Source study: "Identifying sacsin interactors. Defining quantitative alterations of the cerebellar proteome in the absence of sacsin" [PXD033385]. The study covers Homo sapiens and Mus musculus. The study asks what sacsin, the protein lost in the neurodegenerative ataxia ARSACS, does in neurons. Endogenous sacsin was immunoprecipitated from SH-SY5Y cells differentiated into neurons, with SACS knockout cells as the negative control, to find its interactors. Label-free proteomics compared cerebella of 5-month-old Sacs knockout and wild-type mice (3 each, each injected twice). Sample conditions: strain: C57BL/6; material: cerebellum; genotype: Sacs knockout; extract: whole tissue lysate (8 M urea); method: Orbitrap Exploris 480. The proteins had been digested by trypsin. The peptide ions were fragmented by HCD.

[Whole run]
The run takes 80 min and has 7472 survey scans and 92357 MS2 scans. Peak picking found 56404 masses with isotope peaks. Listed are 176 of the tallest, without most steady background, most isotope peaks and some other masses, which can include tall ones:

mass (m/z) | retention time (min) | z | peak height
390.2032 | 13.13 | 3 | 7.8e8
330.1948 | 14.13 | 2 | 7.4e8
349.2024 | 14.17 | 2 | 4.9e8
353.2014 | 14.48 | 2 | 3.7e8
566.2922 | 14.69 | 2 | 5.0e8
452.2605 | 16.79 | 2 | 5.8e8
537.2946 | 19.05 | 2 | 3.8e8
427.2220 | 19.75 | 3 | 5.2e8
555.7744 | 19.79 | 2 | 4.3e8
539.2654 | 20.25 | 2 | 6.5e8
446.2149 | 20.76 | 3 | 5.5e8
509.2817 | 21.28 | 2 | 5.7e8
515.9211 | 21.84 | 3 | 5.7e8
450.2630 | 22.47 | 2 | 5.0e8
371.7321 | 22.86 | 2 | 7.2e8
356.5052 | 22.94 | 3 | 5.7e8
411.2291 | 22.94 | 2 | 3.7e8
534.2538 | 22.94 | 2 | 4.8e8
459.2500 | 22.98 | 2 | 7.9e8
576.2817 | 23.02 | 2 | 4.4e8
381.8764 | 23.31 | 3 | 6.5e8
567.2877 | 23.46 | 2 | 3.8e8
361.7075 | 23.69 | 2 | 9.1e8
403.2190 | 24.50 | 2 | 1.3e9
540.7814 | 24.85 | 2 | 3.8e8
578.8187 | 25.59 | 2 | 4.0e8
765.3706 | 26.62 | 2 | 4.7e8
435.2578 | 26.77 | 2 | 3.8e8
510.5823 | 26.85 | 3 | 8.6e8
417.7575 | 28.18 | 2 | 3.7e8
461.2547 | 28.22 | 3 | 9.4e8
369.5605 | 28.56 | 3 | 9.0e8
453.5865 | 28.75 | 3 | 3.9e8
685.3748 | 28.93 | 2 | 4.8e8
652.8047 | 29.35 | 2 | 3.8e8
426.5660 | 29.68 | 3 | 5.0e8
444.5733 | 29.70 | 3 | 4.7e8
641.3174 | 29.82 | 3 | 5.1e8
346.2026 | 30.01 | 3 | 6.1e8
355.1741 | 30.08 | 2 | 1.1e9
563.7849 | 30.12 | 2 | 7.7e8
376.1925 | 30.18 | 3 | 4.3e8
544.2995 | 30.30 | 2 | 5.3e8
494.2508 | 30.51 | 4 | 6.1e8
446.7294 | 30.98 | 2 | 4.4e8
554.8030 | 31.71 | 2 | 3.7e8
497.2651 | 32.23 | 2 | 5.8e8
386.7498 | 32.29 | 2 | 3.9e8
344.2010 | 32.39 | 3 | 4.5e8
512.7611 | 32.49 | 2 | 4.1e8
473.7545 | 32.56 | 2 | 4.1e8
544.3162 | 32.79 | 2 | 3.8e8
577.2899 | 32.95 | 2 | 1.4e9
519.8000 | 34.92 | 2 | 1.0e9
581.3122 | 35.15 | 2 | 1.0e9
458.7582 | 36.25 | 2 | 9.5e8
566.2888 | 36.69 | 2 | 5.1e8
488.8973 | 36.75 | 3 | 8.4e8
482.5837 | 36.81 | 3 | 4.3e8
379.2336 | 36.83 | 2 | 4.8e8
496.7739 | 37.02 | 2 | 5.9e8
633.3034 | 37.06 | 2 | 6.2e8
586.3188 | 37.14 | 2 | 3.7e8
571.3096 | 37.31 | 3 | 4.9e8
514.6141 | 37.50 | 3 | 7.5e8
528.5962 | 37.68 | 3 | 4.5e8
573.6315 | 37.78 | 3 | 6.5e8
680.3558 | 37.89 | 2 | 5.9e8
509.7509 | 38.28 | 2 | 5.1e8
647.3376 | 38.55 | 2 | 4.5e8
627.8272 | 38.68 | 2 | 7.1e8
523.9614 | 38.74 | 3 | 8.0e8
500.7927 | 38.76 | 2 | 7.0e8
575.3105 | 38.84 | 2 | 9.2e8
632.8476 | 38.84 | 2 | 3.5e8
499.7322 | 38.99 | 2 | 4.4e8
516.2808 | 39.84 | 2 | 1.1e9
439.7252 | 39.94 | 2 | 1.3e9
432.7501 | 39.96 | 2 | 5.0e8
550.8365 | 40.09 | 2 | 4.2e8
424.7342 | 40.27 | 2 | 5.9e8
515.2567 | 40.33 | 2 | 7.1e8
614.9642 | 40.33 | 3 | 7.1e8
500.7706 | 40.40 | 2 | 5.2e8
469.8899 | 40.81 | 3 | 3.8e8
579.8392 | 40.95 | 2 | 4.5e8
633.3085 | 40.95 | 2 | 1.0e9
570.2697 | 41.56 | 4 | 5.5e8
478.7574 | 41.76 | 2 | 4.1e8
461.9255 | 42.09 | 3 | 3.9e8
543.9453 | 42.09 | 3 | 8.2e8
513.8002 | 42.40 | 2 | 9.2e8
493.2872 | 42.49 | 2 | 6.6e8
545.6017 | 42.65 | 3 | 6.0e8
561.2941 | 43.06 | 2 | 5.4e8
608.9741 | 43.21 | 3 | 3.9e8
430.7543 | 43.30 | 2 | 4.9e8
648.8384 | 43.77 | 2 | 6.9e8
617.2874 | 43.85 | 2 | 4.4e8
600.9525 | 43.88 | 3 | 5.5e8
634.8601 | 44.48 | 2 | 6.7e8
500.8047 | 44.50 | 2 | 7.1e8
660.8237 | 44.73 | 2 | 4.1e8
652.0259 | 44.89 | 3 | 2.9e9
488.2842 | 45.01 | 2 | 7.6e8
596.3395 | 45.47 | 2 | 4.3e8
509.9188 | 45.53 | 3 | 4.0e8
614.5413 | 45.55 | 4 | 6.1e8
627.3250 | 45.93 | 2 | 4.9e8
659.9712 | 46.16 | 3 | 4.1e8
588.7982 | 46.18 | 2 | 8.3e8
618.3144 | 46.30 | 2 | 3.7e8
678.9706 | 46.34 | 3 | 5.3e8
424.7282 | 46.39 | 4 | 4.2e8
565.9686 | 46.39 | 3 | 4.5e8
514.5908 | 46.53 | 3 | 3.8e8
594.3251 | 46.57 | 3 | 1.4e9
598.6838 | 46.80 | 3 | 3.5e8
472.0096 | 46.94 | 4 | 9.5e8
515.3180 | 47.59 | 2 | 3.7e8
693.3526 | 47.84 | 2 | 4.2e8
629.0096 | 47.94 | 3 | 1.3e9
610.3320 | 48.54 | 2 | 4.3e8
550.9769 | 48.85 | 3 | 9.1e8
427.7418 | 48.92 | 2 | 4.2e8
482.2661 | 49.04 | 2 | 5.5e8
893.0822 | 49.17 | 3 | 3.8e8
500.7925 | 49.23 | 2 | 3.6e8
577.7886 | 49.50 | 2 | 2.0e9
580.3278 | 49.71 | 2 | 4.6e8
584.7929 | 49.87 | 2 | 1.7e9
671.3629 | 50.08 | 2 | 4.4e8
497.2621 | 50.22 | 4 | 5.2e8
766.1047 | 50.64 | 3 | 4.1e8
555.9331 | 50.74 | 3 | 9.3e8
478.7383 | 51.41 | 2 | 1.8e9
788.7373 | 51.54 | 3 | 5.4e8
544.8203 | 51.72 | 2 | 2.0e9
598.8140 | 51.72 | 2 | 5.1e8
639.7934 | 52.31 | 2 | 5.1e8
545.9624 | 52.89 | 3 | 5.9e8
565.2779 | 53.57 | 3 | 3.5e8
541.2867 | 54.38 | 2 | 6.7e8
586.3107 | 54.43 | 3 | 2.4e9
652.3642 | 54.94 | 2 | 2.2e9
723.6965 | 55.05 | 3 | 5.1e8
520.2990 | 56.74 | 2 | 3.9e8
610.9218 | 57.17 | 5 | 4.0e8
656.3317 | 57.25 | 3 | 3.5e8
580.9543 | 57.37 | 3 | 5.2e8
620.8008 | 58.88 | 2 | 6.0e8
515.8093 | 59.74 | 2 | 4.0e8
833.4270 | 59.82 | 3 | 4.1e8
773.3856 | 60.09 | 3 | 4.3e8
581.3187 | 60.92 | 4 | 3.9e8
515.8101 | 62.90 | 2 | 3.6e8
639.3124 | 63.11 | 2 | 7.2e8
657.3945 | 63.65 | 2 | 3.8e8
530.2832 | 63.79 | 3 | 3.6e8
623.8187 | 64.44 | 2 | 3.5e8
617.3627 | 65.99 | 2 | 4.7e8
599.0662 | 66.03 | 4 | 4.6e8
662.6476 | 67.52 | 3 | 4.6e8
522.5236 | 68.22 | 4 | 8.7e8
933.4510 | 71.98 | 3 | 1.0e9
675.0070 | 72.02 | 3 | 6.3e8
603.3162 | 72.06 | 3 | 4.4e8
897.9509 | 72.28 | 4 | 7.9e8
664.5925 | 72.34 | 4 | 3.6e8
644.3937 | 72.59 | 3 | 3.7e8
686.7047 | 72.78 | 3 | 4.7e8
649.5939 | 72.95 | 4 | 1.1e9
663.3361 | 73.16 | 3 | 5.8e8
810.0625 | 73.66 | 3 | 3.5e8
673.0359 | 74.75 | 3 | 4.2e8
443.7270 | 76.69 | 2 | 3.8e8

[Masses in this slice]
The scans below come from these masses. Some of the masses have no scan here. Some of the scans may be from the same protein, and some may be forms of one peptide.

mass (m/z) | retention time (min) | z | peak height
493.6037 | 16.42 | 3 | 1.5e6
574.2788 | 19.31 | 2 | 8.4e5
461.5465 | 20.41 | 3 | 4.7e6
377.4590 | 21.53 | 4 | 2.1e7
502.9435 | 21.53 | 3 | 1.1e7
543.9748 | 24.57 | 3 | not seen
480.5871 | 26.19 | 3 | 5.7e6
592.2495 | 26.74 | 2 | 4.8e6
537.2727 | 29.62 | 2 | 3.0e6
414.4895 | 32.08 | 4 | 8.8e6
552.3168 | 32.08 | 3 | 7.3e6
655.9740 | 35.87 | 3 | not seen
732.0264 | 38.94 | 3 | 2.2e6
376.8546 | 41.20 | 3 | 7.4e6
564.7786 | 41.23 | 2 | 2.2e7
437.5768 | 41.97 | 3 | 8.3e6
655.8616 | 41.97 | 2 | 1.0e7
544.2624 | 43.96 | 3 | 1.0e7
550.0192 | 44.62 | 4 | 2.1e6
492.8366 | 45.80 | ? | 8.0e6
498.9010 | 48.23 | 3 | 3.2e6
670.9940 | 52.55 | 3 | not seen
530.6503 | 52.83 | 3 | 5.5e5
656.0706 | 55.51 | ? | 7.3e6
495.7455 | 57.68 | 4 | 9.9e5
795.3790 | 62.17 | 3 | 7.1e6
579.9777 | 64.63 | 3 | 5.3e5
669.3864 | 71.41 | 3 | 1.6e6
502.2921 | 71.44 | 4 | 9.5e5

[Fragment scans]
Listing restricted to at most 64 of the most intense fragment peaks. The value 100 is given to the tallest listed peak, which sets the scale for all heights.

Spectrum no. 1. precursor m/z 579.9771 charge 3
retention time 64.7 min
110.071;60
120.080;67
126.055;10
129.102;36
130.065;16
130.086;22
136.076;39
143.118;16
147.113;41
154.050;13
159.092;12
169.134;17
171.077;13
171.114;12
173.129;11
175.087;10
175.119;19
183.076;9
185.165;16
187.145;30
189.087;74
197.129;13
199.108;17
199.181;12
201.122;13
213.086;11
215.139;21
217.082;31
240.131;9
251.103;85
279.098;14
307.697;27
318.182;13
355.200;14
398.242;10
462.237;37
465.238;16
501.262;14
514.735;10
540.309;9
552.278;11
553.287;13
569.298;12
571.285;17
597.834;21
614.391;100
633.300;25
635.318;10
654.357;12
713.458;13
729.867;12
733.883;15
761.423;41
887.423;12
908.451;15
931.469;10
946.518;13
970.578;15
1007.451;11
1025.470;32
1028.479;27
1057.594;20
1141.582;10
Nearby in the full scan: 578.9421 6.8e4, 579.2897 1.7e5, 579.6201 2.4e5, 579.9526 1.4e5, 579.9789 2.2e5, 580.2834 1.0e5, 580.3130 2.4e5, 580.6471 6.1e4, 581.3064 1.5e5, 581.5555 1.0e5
Proposed peptides:
1) SEDVLHSWAVPSLGLK, probable, 90%
Peak labels:
| m/z | ion |
|---|---|
| 110.071 | immonium H |
| 129.102 | y1-H2O |
| 130.086 | y1-NH3 |
| 147.113 | y1 |
| 159.092 | immonium W |
| 189.087 | a2 |
| 217.082 | b2 |
| 307.697 | y6^2 |
| 355.200 | AVPS internal |
| 597.834 | y11^2 |
| 614.391 | y6 |
| 713.458 | y7 |
| 761.423 | y14^2 |
| 970.578 | y9 |
| 1007.451 | b9-H2O |
| 1025.470 | b9 |
| 1057.594 | y10 |

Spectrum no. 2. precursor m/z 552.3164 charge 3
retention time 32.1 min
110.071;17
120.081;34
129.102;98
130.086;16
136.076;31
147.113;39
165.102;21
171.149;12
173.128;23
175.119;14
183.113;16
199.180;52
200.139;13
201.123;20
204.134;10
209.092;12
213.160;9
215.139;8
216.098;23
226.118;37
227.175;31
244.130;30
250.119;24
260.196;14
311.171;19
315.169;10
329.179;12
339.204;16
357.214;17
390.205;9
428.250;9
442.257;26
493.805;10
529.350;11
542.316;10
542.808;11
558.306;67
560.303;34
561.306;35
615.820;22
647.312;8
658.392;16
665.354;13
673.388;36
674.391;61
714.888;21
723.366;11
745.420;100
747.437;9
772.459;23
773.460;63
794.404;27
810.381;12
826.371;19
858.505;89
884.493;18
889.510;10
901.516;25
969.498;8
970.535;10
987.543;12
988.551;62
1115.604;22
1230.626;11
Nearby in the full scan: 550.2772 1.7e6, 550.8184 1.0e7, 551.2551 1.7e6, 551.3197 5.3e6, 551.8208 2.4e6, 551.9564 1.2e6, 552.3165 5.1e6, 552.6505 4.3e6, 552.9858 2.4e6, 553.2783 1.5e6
Proposed peptides:
1) LLVVDPETDERLKK, probable, 90%
Peak labels:
| m/z | ion |
|---|---|
| 129.102 | y1-H2O |
| 130.086 | y1-NH3 |
| 147.113 | y1 |
| 199.180 | a2 |
| 227.175 | b2 |
| 558.306 | y9^2 |
| 615.820 | y10^2 |
| 665.354 | y11^2 |
| 714.888 | y12^2 |
| 889.510 | y7 |
| 1115.604 | y9 |
| 1230.626 | y10 |
Probable second peptide in the scan: ISQVLGNEIK (2+), giving b2 201.123, y2 260.196, b3 329.179, b4 428.250, y5 560.303, y6 673.388, y7 772.459, y9 987.543

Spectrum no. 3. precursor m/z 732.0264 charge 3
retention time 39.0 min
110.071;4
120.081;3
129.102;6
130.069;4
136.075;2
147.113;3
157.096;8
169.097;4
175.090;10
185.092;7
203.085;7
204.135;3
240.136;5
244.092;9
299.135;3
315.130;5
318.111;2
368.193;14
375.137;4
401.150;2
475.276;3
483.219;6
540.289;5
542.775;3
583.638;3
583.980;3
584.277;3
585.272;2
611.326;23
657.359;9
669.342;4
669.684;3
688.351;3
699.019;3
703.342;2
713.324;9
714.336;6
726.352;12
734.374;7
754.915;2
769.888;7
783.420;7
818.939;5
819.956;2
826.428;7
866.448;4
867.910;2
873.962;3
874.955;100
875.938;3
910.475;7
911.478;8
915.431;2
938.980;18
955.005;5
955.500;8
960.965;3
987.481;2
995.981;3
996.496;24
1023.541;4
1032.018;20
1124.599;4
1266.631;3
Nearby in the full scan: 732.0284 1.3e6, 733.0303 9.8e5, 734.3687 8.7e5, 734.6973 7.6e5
Proposed peptides:
1) MADGAPLAGVRGGLSDGEGPPGGR, probable, 90%
Peak labels:
| m/z | ion |
|---|---|
| 129.102 | GV-CO internal |
| 157.096 | GV internal |
| 169.097 | AP internal |
| 175.090 | a2 |
| 203.085 | b2 |
| 244.092 | ADG internal |
| 315.130 | ADGA internal |
| 318.111 | b3 |
| 375.137 | b4 |
| 540.289 | y6 |
| 688.351 | y23^3 |
| 726.352 | y8 |
| 734.374 | y16^2 |
| 769.888 | y17^2 |
| 826.428 | y18^2 |
| 866.448 | y19-NH3^2 |
| 874.955 | y19^2 |
| 910.475 | y20^2 |
| 938.980 | y21^2 |
| 996.496 | y22^2 |
| 1032.018 | y23^2 |

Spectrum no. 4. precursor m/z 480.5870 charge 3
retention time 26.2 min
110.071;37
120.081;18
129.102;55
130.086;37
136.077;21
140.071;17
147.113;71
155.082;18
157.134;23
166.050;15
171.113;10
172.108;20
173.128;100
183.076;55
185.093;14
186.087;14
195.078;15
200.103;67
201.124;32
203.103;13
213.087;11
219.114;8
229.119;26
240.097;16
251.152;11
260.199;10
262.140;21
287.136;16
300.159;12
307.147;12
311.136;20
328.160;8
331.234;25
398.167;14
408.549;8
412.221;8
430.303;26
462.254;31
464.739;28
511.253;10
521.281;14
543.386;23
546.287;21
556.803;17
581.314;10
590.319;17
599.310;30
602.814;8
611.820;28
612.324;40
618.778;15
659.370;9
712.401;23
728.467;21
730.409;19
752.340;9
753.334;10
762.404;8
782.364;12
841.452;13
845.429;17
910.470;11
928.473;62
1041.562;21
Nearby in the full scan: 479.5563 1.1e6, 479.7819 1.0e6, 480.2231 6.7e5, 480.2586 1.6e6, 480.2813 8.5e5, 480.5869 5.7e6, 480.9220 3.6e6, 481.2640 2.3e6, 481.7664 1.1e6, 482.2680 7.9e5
Proposed peptides:
1) AQQALSELHTVDK, confident, 99%
Peak labels:
| m/z | ion |
|---|---|
| 110.071 | immonium H |
| 129.102 | y1-H2O |
| 130.086 | y1-NH3 |
| 147.113 | y1 |
| 172.108 | a2 |
| 173.128 | LS-CO internal |
| 183.076 | b2-NH3 |
| 200.103 | b2 |
| 201.124 | LS internal |
| 251.152 | LH internal |
| 262.140 | y2 |
| 300.159 | y5^2 |
| 311.136 | b3-NH3 |
| 328.160 | b3 |
| 412.221 | y7-H2O^2 |
| 462.254 | y4 |
| 464.739 | y8^2 |
| 521.281 | y9^2 |
| 556.803 | y10^2 |
| 581.314 | b6-H2O |
| 599.310 | b6 |
| 611.820 | y11-H2O^2 |
| 612.324 | y11-NH3^2 |
| 712.401 | y6 |
| 841.452 | b8 |
| 910.470 | y8-H2O |
| 928.473 | y8 |
| 1041.562 | y9 |

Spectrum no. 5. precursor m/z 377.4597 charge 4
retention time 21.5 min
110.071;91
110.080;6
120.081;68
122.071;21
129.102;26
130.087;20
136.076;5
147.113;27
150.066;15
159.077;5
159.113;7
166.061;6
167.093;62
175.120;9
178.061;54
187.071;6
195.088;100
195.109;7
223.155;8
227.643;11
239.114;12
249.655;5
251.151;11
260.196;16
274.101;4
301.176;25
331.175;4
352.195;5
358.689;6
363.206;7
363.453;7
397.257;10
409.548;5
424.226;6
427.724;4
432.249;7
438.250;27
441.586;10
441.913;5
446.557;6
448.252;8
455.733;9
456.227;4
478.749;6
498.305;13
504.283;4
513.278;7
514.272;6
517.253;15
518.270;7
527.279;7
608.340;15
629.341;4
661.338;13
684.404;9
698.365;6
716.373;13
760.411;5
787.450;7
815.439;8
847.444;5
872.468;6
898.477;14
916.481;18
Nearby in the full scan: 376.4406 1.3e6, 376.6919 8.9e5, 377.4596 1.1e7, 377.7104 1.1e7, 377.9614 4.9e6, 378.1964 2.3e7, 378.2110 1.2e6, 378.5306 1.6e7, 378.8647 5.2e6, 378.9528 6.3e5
Proposed peptides:
1) GHPERVFSVTHIK, confident, 99%
Peak labels:
| m/z | ion |
|---|---|
| 110.071 | immonium H |
| 120.081 | immonium F |
| 129.102 | y1-H2O |
| 130.087 | y1-NH3 |
| 147.113 | y1 |
| 167.093 | a2 |
| 195.088 | b2 |
| 223.155 | HI-CO internal |
| 239.114 | TH internal |
| 249.655 | y4^2 |
| 251.151 | HI internal |
| 260.196 | y2 |
| 363.206 | y12^4 |
| 363.453 | y12^4+i |
| 397.257 | y3 |
| 438.250 | y11^3 |
| 455.733 | b8^2 |
| 498.305 | y4 |
| 608.340 | y10^2 |
| 629.341 | PERVF internal |
| 684.404 | y6 |
| 716.373 | PERVFS internal |
Probable second peptide in the scan: VGESVFHTTR (3+), giving y1 175.120, y4 514.272, y5 661.338, y6 760.411, y7 847.444

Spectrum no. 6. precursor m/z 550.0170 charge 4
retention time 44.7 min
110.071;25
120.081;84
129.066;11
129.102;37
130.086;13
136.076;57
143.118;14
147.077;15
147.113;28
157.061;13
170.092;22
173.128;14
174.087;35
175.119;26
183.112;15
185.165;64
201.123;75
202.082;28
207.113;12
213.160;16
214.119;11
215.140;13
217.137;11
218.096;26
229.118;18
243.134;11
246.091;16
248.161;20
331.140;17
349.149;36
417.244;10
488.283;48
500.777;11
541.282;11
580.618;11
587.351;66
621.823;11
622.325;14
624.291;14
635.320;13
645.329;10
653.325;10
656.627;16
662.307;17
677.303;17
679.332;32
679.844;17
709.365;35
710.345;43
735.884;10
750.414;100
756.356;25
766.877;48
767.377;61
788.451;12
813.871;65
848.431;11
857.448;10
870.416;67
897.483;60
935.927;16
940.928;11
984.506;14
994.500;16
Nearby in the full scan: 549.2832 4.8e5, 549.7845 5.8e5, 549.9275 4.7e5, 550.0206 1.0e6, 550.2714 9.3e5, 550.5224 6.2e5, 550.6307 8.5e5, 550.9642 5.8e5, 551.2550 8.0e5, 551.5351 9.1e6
Proposed peptides:
1) LVNMLDAVRENQHNMEQR, probable, 90%
Peak labels:
| m/z | ion |
|---|---|
| 110.071 | immonium H |
| 175.119 | y1 |
| 185.165 | a2 |
| 213.160 | b2 |
| 580.618 | y14^3 |
| 624.291 | y15^3 |
| 662.307 | y16^3 |
| 677.303 | y5 |
| 756.356 | y12^2 |
| 813.871 | y13^2 |
| 870.416 | y14^2 |
| 935.927 | y15^2 |
Probable second peptide in the scan: NSFYVALER (2+), giving b2 202.082, b3 349.149, y3 417.244, y4 488.283, y5 587.351, y6 750.414, y7 897.483

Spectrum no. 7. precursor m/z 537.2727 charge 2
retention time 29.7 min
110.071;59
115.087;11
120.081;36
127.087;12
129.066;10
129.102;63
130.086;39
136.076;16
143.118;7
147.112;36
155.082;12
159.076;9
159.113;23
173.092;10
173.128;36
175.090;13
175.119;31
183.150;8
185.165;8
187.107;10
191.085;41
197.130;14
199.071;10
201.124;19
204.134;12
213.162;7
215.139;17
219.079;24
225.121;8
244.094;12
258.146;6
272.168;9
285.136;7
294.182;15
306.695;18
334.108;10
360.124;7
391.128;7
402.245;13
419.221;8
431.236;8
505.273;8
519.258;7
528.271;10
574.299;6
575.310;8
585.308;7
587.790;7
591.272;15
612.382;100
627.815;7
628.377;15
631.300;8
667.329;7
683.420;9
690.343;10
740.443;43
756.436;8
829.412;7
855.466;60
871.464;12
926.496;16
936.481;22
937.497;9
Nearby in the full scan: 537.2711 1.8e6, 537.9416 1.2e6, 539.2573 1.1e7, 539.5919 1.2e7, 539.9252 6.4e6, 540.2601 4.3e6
Proposed peptides:
1) M[Oxidation]ADGAPLAGVR, confident, 99%
Peak labels:
| m/z | ion |
|---|---|
| 155.082 | b2-CH4SO |
| 175.119 | y1 |
| 191.085 | a2 |
| 219.079 | b2 |
| 244.094 | ADG internal |
| 306.695 | y6^2 |
| 334.108 | b3 |
| 391.128 | b4 |
| 402.245 | y4 |
| 505.273 | precursor-CH4SO^2 |
| 528.271 | precursor-H2O^2 |
| 612.382 | y6 |
| 683.420 | y7 |
| 740.443 | y8 |
| 855.466 | y9 |
| 926.496 | y10 |

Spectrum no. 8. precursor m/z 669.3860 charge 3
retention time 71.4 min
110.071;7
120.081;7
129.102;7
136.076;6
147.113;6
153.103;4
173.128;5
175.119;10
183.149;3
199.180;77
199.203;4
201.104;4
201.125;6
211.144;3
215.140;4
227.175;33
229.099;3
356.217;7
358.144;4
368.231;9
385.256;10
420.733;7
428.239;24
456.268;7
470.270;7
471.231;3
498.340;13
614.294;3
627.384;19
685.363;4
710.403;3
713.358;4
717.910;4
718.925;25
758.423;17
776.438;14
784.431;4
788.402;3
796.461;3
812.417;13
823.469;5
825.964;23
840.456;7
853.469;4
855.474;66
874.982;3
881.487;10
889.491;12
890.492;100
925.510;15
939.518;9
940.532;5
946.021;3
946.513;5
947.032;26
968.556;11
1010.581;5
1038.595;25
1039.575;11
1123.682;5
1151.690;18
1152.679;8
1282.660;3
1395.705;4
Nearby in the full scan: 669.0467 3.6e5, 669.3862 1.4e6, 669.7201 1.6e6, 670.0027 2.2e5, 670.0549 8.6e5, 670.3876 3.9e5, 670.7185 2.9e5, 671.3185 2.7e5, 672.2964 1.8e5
Proposed peptides:
1) LLEVDNRVVLPMELPIR, confident, 99%
Peak labels:
| m/z | ion |
|---|---|
| 175.119 | y1 |
| 183.149 | LP-CO internal |
| 199.180 | a2 |
| 201.104 | PM-CO internal |
| 211.144 | LP internal |
| 227.175 | b2 |
| 229.099 | PM internal |
| 356.217 | b3 |
| 358.144 | PME internal |
| 368.231 | y3-NH3 |
| 385.256 | y3 |
| 420.733 | b7^2 |
| 428.239 | y7^2 |
| 470.270 | b8^2 |
| 498.340 | y4 |
| 627.384 | y5 |
| 710.403 | y12-NH3^2 |
| 718.925 | y12^2 |
| 758.423 | y6 |
| 776.438 | y13^2 |
| 825.964 | y14^2 |
| 840.456 | b7 |
| 855.474 | y7 |
| 881.487 | y15-H2O^2 |
| 890.492 | y15^2 |
| 939.518 | b8 |
| 947.032 | y16^2 |
| 968.556 | y8 |
| 1038.595 | b9 |
| 1123.682 | a10 |
| 1151.690 | b10 |

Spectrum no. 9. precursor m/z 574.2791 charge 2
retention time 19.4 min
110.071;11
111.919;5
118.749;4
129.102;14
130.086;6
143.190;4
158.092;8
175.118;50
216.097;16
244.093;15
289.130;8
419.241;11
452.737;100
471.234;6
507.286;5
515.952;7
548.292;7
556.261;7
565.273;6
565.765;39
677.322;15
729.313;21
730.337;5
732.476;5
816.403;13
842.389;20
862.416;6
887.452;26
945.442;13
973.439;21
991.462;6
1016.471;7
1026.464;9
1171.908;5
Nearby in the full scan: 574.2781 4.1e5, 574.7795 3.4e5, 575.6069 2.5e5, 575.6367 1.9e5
Proposed peptides:
1) NEAREELMR, confident, 99%
Peak labels:
| m/z | ion |
|---|---|
| 158.092 | y1-NH3 |
| 175.118 | y1 |
| 216.097 | a2 |
| 244.093 | b2 |
| 289.130 | y2-NH3 |
| 419.241 | y3 |
| 452.737 | y7^2 |
| 471.234 | b4 |
| 548.292 | y4 |
| 565.273 | precursor-H2O^2 |
| 565.765 | precursor-NH3^2 |
| 677.322 | y5 |
| 729.313 | b6 |
| 816.403 | y6-NH3 |
| 842.389 | b7 |
| 887.452 | y7-NH3 |
| 945.442 | a8 |
| 973.439 | b8 |
| 1016.471 | y8-NH3 |

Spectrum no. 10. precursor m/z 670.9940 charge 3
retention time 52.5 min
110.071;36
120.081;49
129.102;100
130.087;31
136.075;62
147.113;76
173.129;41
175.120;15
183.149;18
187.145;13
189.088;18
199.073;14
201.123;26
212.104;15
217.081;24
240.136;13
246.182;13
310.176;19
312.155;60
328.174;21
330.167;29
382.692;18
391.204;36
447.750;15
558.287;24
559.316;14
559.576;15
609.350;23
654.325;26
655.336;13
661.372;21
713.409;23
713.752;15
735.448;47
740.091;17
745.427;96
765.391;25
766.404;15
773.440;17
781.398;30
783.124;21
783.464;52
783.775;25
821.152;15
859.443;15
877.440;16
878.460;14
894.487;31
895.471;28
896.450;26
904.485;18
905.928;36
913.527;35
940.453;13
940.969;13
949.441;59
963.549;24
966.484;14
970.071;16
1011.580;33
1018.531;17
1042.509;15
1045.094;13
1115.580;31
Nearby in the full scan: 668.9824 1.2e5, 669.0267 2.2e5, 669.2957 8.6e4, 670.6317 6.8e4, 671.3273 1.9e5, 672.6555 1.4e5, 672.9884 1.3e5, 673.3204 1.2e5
Proposed peptides:
1) ISGAEGTKLDEEFLNMEK, possible, 60%
Peak labels:
| m/z | ion |
|---|---|
| 120.081 | immonium F |
| 129.102 | y1-H2O |
| 130.087 | y1-NH3 |
| 147.113 | y1 |
| 173.129 | a2 |
| 201.123 | b2 |
| 240.136 | b3-H2O |
| 382.692 | y6-NH3^2 |
| 391.204 | y6^2 |
| 781.398 | y6 |
| 905.928 | y16^2 |
| 940.453 | y17-H2O^2 |
| 949.441 | y17^2 |

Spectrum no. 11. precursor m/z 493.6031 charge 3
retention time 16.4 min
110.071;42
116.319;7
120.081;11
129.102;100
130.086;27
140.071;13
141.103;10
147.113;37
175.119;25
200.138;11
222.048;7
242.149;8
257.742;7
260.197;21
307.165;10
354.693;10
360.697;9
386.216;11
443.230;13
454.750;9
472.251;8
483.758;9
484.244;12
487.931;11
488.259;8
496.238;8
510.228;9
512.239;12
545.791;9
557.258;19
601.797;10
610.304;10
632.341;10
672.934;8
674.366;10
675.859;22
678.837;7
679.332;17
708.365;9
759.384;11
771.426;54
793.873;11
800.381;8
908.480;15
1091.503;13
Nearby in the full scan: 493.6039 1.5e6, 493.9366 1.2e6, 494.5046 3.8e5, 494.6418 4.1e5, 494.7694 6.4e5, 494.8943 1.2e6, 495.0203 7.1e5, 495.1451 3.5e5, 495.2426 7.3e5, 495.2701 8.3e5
Proposed peptides:
1) KSGAQVHPEGVELK, confident, 99%
Peak labels:
| m/z | ion |
|---|---|
| 110.071 | immonium H |
| 129.102 | y1-H2O |
| 130.086 | y1-NH3 |
| 147.113 | y1 |
| 260.197 | y2 |
| 354.693 | b7^2 |
| 386.216 | y7^2 |
| 454.750 | y8^2 |
| 472.251 | b5 |
| 487.931 | precursor-NH3^3 |
| 545.791 | b11^2 |
| 601.797 | b12-NH3^2 |
| 610.304 | b12^2 |
| 632.341 | y12^2 |
| 674.366 | y6 |
| 675.859 | y13^2 |
| 708.365 | b7 |
| 771.426 | y7 |
| 908.480 | y8 |

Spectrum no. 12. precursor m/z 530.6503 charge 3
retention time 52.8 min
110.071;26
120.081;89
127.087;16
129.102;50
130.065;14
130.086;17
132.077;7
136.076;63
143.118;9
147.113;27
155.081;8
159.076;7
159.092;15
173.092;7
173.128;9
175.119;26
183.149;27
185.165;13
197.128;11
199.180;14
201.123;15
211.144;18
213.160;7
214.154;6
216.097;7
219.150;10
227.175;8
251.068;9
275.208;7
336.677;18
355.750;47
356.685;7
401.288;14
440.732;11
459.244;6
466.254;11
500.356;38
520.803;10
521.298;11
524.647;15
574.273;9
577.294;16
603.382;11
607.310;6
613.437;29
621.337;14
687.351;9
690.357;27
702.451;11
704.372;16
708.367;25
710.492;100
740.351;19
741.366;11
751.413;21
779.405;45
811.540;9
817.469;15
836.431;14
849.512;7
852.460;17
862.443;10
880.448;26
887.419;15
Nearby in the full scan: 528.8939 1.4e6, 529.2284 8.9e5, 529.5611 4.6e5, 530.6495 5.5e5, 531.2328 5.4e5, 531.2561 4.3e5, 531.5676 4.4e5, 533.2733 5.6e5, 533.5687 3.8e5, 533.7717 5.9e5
Proposed peptides:
1) RLYSTSATPLVLLR, confident, 99%
Peak labels:
| m/z | ion |
|---|---|
| 127.087 | b2-NH3^2 |
| 136.076 | immonium Y |
| 155.081 | AT-H2O internal |
| 159.076 | SA internal |
| 173.092 | AT internal |
| 175.119 | y1 |
| 183.149 | PL-CO internal |
| 185.165 | LV-CO internal |
| 199.180 | LL-CO internal |
| 211.144 | PL internal |
| 213.160 | LV internal |
| 227.175 | LL internal |
| 355.750 | y6^2 |
| 401.288 | y3 |
| 440.732 | b8^2 |
| 500.356 | y4 |
| 524.647 | precursor-H2O^3 |
| 613.437 | y5 |
| 621.337 | b5 |
| 690.357 | b6-H2O |
| 708.367 | b6 |
| 710.492 | y6 |
| 751.413 | a7 |
| 779.405 | b7 |
| 811.540 | y7 |
| 852.460 | a8 |
| 862.443 | b8-H2O |
| 880.448 | b8 |

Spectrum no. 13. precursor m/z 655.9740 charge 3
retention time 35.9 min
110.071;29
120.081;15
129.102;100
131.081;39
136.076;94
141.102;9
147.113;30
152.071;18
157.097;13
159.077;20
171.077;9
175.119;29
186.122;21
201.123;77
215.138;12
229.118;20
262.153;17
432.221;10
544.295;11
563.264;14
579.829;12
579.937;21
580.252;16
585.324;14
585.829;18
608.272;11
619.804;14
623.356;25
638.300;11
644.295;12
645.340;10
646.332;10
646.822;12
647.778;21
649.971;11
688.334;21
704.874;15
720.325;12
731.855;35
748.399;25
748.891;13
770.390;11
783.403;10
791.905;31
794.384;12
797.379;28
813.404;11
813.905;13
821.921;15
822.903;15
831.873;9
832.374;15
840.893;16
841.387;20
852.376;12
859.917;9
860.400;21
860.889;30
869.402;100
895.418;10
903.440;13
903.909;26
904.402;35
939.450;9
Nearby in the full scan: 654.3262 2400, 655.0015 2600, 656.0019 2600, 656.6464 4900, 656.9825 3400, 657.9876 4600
Proposed peptides:
1) DLGSMSHLTGYETDRQR, confident, 99%
Peak labels:
| m/z | ion |
|---|---|
| 110.071 | immonium H |
| 131.081 | TG-CO internal |
| 136.076 | immonium Y |
| 159.077 | TG internal |
| 175.119 | y1 |
| 201.123 | a2 |
| 215.138 | LT internal |
| 229.118 | b2 |
| 563.264 | y9^2 |
| 579.937 | y15^3 |
| 619.804 | y10^2 |
| 649.971 | precursor-H2O^3 |
| 688.334 | y11^2 |
| 731.855 | y12^2 |
| 797.379 | y13^2 |
| 832.374 | b15^2 |
| 840.893 | y14^2 |
| 841.387 | b8 |
| 860.400 | y15-H2O^2 |
| 860.889 | y15-NH3^2 |
| 869.402 | y15^2 |

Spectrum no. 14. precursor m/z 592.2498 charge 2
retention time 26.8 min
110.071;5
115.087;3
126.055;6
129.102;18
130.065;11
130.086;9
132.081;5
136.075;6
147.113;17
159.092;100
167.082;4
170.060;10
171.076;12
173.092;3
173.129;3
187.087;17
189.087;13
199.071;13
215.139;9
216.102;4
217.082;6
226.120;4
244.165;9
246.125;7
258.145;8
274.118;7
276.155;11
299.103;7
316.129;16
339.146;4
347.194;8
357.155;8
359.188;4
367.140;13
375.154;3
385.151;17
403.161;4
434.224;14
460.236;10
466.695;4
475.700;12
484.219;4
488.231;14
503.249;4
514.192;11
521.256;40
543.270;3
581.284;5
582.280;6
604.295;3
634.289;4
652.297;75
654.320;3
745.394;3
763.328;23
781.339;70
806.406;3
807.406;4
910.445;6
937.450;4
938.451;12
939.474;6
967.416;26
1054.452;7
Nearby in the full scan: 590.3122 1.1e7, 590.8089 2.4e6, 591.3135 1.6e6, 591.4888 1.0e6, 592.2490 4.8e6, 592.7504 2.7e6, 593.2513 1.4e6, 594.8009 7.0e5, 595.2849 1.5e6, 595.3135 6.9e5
Proposed peptides:
1) ESWEMSSAEK, confident, 99%
Peak labels:
| m/z | ion |
|---|---|
| 129.102 | y1-H2O |
| 130.086 | y1-NH3 |
| 147.113 | y1 |
| 159.092 | immonium W |
| 189.087 | a2 |
| 199.071 | b2-H2O |
| 217.082 | b2 |
| 246.125 | SW-CO internal |
| 258.145 | y2-H2O |
| 274.118 | SW internal |
| 276.155 | y2 |
| 316.129 | WE internal |
| 347.194 | y3 |
| 385.151 | b3-H2O |
| 403.161 | b3 |
| 434.224 | y4 |
| 475.700 | y8-NH3^2 |
| 503.249 | y5-H2O |
| 514.192 | b4-H2O |
| 521.256 | y5 |
| 634.289 | y6-H2O |
| 652.297 | y6 |
| 763.328 | y7-H2O |
| 781.339 | y7 |
| 967.416 | y8 |
| 1054.452 | y9 |

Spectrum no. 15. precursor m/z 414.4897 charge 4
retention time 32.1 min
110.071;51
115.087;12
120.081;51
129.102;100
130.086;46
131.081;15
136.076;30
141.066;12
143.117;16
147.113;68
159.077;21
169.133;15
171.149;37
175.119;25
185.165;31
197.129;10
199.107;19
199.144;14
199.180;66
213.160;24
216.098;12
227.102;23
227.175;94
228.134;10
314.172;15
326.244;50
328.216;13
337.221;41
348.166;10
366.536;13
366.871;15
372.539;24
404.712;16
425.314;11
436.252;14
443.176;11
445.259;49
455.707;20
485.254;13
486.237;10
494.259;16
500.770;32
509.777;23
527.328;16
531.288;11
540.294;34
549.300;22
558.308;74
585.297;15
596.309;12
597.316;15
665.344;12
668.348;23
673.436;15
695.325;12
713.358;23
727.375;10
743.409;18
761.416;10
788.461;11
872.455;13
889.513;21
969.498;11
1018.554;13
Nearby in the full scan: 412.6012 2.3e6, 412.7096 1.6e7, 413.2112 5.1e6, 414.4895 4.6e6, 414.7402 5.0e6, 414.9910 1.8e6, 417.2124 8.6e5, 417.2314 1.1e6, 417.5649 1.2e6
Same neutral mass as scan 2, at another charge and at about the same time. Recurring here: that scan's b2, y1, y7 and y9^2.
Proposed peptides:
1) LLVVDPETDERLKK, confident, 99%
Peak labels:
| m/z | ion |
|---|---|
| 129.102 | y1-H2O |
| 130.086 | y1-NH3 |
| 147.113 | y1 |
| 171.149 | VV-CO internal |
| 185.165 | LV-CO internal |
| 199.107 | PE-CO internal |
| 199.144 | VV internal |
| 199.180 | a2 |
| 213.160 | LV internal |
| 227.102 | PE internal |
| 227.175 | b2 |
| 314.172 | VVD internal |
| 326.244 | b3 |
| 328.216 | y5-H2O^2 |
| 337.221 | y5^2 |
| 372.539 | y9^3 |
| 425.314 | b4 |
| 436.252 | y7-H2O^2 |
| 443.176 | DPET internal |
| 445.259 | y7^2 |
| 500.770 | y8-H2O^2 |
| 509.777 | y8^2 |
| 527.328 | ERLK internal |
| 549.300 | y9-H2O^2 |
| 558.308 | y9^2 |
| 673.436 | y5 |
| 788.461 | y6 |
| 889.513 | y7 |
| 1018.554 | y8 |

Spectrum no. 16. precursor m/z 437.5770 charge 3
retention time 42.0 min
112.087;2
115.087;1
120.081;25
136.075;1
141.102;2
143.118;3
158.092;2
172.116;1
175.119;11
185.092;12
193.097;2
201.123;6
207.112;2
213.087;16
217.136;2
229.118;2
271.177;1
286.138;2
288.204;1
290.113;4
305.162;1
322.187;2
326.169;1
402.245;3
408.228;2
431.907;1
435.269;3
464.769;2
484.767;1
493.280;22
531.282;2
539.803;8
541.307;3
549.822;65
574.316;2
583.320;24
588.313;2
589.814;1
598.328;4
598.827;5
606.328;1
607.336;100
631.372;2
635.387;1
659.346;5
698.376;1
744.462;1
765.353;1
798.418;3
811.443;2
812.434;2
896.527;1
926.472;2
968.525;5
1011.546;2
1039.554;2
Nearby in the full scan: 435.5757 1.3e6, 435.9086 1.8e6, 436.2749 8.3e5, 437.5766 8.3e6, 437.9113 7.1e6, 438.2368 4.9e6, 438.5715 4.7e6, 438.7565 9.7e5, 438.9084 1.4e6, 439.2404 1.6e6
Proposed peptides:
1) PDLGLRQENIR, confident, 99%
Peak labels:
| m/z | ion |
|---|---|
| 112.087 | immonium R-NH3 |
| 158.092 | y1-NH3 |
| 175.119 | y1 |
| 185.092 | a2 |
| 201.123 | DL-CO internal |
| 213.087 | b2 |
| 229.118 | DL internal |
| 271.177 | y2-NH3 |
| 286.138 | DLG internal |
| 288.204 | y2 |
| 326.169 | b3 |
| 402.245 | y3 |
| 408.228 | y6^2 |
| 464.769 | y7^2 |
| 484.767 | y8-NH3^2 |
| 493.280 | y8^2 |
| 541.307 | y9-NH3^2 |
| 549.822 | y9^2 |
| 598.328 | y10-H2O^2 |
| 598.827 | y10-NH3^2 |
| 607.336 | y10^2 |
| 659.346 | y5 |
| 798.418 | y6-NH3 |
| 968.525 | y8-NH3 |

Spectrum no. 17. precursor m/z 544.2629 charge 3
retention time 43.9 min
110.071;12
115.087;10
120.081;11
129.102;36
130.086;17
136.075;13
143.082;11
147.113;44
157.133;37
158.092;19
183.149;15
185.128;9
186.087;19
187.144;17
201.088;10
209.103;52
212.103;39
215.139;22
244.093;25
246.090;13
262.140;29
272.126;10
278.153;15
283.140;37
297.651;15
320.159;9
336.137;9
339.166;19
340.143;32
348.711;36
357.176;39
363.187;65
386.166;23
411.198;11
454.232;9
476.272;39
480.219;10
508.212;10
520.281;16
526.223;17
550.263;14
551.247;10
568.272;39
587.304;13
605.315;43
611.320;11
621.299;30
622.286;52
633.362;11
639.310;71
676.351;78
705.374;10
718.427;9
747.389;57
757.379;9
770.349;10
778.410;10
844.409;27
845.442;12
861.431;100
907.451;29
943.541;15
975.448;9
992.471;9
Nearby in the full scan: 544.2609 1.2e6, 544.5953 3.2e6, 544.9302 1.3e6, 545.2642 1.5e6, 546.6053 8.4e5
Proposed peptides:
1) QDLPNAMNAAEITDK, confident, 99%
Peak labels:
| m/z | ion |
|---|---|
| 115.087 | AA-CO internal |
| 129.102 | y1-H2O |
| 130.086 | y1-NH3 |
| 143.082 | AA internal |
| 147.113 | y1 |
| 158.092 | NA-CO internal |
| 186.087 | NA internal |
| 187.144 | IT-CO internal |
| 201.088 | AE internal |
| 212.103 | PN internal |
| 215.139 | IT internal |
| 244.093 | b2 |
| 246.090 | MN internal |
| 262.140 | y2 |
| 272.126 | AAE internal |
| 283.140 | PNA internal |
| 339.166 | b3-H2O |
| 357.176 | b3 |
| 363.187 | y3 |
| 386.166 | NAAE internal |
| 454.232 | b4 |
| 476.272 | y4 |
| 550.263 | b5-H2O |
| 551.247 | b5-NH3 |
| 568.272 | b5 |
| 587.304 | y5-H2O |
| 605.315 | y5 |
| 621.299 | b6-H2O |
| 622.286 | b6-NH3 |
| 639.310 | b6 |
| 676.351 | y6 |
| 747.389 | y7 |
| 770.349 | b7 |
| 844.409 | y8-NH3 |
| 861.431 | y8 |
| 975.448 | y9-NH3 |
| 992.471 | y9 |

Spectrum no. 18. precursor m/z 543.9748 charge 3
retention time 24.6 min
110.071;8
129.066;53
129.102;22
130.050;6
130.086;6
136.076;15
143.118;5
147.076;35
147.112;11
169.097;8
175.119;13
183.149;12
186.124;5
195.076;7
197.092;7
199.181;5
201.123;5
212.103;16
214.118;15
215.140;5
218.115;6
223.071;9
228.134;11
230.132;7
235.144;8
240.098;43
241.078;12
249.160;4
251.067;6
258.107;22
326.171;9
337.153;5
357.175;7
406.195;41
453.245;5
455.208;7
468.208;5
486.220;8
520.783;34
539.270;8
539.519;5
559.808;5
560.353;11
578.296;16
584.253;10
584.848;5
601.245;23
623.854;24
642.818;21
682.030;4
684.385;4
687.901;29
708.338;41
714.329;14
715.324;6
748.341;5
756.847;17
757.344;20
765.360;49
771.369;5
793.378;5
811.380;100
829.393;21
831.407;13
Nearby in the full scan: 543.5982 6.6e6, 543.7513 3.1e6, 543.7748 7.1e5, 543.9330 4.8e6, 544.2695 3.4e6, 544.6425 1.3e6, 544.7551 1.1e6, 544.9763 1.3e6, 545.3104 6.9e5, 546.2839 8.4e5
Proposed peptides:
1) VYAQHAVSTLGISKR, probable, 90%
Peak labels:
| m/z | ion |
|---|---|
| 110.071 | immonium H |
| 136.076 | immonium Y |
| 175.119 | y1 |
| 235.144 | a2 |
| 560.353 | y5 |
| 584.848 | y11^2 |
| 684.385 | y13^2 |

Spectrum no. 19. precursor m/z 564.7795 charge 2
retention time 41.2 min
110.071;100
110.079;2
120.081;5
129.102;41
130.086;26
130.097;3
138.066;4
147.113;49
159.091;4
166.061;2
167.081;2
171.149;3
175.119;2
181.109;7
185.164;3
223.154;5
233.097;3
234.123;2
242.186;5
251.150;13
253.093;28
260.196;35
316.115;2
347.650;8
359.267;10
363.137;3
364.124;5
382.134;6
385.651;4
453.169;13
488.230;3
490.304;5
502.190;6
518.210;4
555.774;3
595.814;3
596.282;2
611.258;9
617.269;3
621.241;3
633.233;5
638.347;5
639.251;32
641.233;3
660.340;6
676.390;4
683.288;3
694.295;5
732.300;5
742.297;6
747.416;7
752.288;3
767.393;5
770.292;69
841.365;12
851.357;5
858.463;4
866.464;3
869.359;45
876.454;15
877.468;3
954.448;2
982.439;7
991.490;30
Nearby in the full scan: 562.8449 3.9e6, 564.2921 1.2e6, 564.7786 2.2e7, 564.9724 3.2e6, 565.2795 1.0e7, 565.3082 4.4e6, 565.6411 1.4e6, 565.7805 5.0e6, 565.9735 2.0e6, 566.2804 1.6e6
Proposed peptides:
1) HDEAWMVLK, confident, 99%
Peak labels:
| m/z | ion |
|---|---|
| 110.071 | immonium H |
| 129.102 | y1-H2O |
| 130.086 | y1-NH3 |
| 147.113 | y1 |
| 159.091 | immonium W |
| 242.186 | y2-H2O |
| 253.093 | b2 |
| 260.196 | y2 |
| 316.115 | DEA internal |
| 359.267 | y3 |
| 364.124 | b3-H2O |
| 382.134 | b3 |
| 385.651 | b6^2 |
| 453.169 | b4 |
| 488.230 | AWMV internal |
| 490.304 | y4 |
| 502.190 | DEAW internal |
| 555.774 | precursor-H2O^2 |
| 611.258 | a5 |
| 621.241 | b5-H2O |
| 639.251 | b5 |
| 676.390 | y5 |
| 742.297 | a6 |
| 747.416 | y6 |
| 752.288 | b6-H2O |
| 770.292 | b6 |
| 841.365 | a7 |
| 851.357 | b7-H2O |
| 858.463 | y7-H2O |
| 869.359 | b7 |
| 876.454 | y7 |
| 954.448 | a8 |
| 982.439 | b8 |
| 991.490 | y8 |

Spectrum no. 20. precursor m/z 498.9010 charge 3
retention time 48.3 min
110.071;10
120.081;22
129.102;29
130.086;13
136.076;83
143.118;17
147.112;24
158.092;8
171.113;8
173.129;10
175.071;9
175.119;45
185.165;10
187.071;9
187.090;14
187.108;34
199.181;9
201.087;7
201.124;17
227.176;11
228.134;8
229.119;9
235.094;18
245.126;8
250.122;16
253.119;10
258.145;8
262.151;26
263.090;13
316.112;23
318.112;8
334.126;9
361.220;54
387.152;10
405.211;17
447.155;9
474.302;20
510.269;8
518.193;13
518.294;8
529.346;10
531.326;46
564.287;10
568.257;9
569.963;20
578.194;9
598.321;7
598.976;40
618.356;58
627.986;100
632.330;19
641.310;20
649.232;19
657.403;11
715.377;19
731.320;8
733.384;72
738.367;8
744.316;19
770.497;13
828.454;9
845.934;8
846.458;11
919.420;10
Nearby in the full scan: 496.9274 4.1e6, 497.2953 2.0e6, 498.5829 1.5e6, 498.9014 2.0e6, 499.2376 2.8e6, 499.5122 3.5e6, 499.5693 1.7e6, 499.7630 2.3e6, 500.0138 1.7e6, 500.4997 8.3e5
Proposed peptides:
1) MMADEALDSGLVSR, confident, 99%
Peak labels:
| m/z | ion |
|---|---|
| 158.092 | y1-NH3 |
| 175.119 | y1 |
| 235.094 | a2 |
| 245.126 | y2-NH3 |
| 258.145 | SGL internal |
| 262.151 | y2 |
| 263.090 | b2 |
| 316.112 | b3-H2O |
| 318.112 | MAD internal |
| 334.126 | b3 |
| 361.220 | y3 |
| 387.152 | ADEA internal |
| 447.155 | MADE internal |
| 474.302 | y4 |
| 531.326 | y5 |
| 578.194 | b5 |
| 618.356 | y6 |
| 649.232 | b6 |
| 715.377 | y7-H2O |
| 733.384 | y7 |
| 828.454 | y8-H2O |

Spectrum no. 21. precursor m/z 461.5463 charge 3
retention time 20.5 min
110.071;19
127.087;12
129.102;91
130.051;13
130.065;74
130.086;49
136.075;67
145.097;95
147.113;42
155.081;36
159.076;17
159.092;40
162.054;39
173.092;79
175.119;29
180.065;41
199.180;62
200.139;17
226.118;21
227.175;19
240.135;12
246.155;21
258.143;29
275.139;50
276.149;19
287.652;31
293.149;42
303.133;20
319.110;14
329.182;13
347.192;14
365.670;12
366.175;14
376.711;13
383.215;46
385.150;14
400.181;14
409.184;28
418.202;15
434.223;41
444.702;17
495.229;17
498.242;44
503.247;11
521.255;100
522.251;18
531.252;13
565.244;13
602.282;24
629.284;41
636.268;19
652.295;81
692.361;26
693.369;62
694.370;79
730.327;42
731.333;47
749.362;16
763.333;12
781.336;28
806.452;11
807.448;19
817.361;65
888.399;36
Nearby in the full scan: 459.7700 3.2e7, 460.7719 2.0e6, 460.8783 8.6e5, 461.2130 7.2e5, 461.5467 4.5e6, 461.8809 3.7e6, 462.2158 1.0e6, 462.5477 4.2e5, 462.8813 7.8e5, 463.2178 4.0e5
Against scan 14, this peptide measures about 199.13 Da heavier. Recurring here: scan 14's y1, y3, y4, y5, y6 and y7.
Proposed peptides:
1) AKESWEMSSAEK, confident, 99%
Peak labels:
| m/z | ion |
|---|---|
| 129.102 | y1-H2O |
| 130.086 | y1-NH3 |
| 147.113 | y1 |
| 159.092 | immonium W |
| 200.139 | b2 |
| 258.143 | y2-H2O |
| 329.182 | b3 |
| 347.192 | y3 |
| 366.175 | b6^2 |
| 434.223 | y4 |
| 503.247 | y5-H2O |
| 521.255 | y5 |
| 531.252 | KESW internal |
| 652.295 | y6 |
| 731.333 | b6 |
| 763.333 | y7-H2O |
| 781.336 | y7 |

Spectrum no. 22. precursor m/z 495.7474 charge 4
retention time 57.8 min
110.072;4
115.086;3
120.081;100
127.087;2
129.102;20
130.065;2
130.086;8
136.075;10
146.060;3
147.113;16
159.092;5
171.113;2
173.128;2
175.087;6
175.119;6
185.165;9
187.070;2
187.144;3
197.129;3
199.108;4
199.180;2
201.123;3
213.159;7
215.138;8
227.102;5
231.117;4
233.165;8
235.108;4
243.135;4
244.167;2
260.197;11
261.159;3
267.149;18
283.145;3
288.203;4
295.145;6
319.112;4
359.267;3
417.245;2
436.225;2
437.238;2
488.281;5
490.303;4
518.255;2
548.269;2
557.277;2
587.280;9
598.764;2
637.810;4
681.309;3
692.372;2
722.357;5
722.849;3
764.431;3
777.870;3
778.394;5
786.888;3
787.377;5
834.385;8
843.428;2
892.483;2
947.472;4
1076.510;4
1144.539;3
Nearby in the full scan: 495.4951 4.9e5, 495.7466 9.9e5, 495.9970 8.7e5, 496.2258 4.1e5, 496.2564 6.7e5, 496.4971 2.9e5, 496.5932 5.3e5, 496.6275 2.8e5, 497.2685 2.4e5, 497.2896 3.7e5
Against scan 19, the neutral mass is about 851.42 Da heavier. Shared peaks include that scan's y1, y2 and y3.
Proposed peptides:
1) FFLENGKHDEAWM[Oxidation]VLK, confident, 98%
Peak labels:
| m/z | ion |
|---|---|
| 110.072 | immonium H |
| 120.081 | immonium F |
| 129.102 | y1-H2O |
| 130.086 | y1-NH3 |
| 147.113 | y1 |
| 159.092 | immonium W |
| 185.165 | VL-CO internal |
| 213.159 | VL internal |
| 215.138 | LE-CO internal |
| 233.165 | FL-CO internal |
| 243.135 | LE internal |
| 260.197 | y2 |
| 261.159 | FL internal |
| 267.149 | a2 |
| 295.145 | b2 |
| 359.267 | y3 |
| 692.372 | y5 |
| 722.357 | y12^2 |
| 777.870 | y13-H2O^2 |
| 786.888 | y13^2 |
| 843.428 | y14^2 |
| 1144.539 | y9 |

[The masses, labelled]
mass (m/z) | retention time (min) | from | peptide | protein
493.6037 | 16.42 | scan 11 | KSGAQVHPEGVELK | Preb
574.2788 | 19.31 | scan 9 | NEAREELMR | Arf1 (or a close relative)
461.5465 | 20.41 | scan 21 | AKESWEMSSAEK | Fkbp4
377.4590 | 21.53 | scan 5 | GHPERVFSVTHIK | Sv2a
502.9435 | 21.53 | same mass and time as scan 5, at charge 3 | GHPERVFSVTHIK | Sv2a
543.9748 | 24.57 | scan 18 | VYAQHAVSTLGISKR | Hsdl1
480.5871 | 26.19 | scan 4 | AQQALSELHTVDK | Ubr4
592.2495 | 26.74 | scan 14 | ESWEMSSAEK | Fkbp4
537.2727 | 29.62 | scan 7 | M[Oxidation]ADGAPLAGVR | Sv2a
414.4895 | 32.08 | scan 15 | LLVVDPETDERLKK | Nherf1
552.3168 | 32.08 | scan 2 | LLVVDPETDERLKK | Nherf1
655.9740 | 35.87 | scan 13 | DLGSMSHLTGYETDRQR | Coq6
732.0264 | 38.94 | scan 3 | MADGAPLAGVRGGLSDGEGPPGGR | Sv2a
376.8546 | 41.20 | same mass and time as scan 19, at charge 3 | HDEAWMVLK | Sv2a
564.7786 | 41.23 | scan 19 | HDEAWMVLK | Sv2a
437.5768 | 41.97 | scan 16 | PDLGLRQENIR | Pc
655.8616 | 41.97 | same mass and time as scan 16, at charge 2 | PDLGLRQENIR | Pc
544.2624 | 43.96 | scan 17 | QDLPNAMNAAEITDK | Arf1 (or a close relative)
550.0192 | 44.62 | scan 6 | LVNMLDAVRENQHNMEQR | Cavin2
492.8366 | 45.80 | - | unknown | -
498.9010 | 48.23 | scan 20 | MMADEALDSGLVSR | Ech1
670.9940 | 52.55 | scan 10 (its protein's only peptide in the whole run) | ISGAEGTKLDEEFLNMEK (uncertain) | Sh3gl3, if the peptide is right (rests on one peptide)
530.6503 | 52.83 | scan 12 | RLYSTSATPLVLLR | Coq6
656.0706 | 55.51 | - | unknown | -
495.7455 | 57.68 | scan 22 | FFLENGKHDEAWM[Oxidation]VLK | Sv2a
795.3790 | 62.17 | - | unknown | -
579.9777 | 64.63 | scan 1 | SEDVLHSWAVPSLGLK | Mtco2
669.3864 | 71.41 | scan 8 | LLEVDNRVVLPMELPIR | Mtco2
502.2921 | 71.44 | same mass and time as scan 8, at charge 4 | LLEVDNRVVLPMELPIR | Mtco2

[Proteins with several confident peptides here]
- Scans 1 and 8: 2 peptides of Cytochrome c oxidase subunit 2 (Mtco2, P00405). These scans cover residues 135-151 and 156-171 of its 227 residues.
- Scans 3, 5, 7, 19 and 22: 5 peptides of Synaptic vesicle glycoprotein 2A (Sv2a, Q9JIS5). These scans cover residues 113-136, 360-375 and 386-398 of its 742 residues.
- Scans 9 and 17: 2 peptides of ADP-ribosylation factor 1 (Arf1, P84078). These scans cover residues 101-109 and 128-142 of its 181 residues. Each could also come from a close relative.
- Scans 12 and 13: 2 peptides of Ubiquinone biosynthesis monooxygenase COQ6, mitochondrial (Coq6, Q8R1S0). These scans cover residues 410-426 and 440-453 of its 476 residues.
- Scans 14 and 21: 2 peptides of Peptidyl-prolyl cis-trans isomerase FKBP4 (Fkbp4, P30416). These scans cover residues 255-266 of its 458 residues.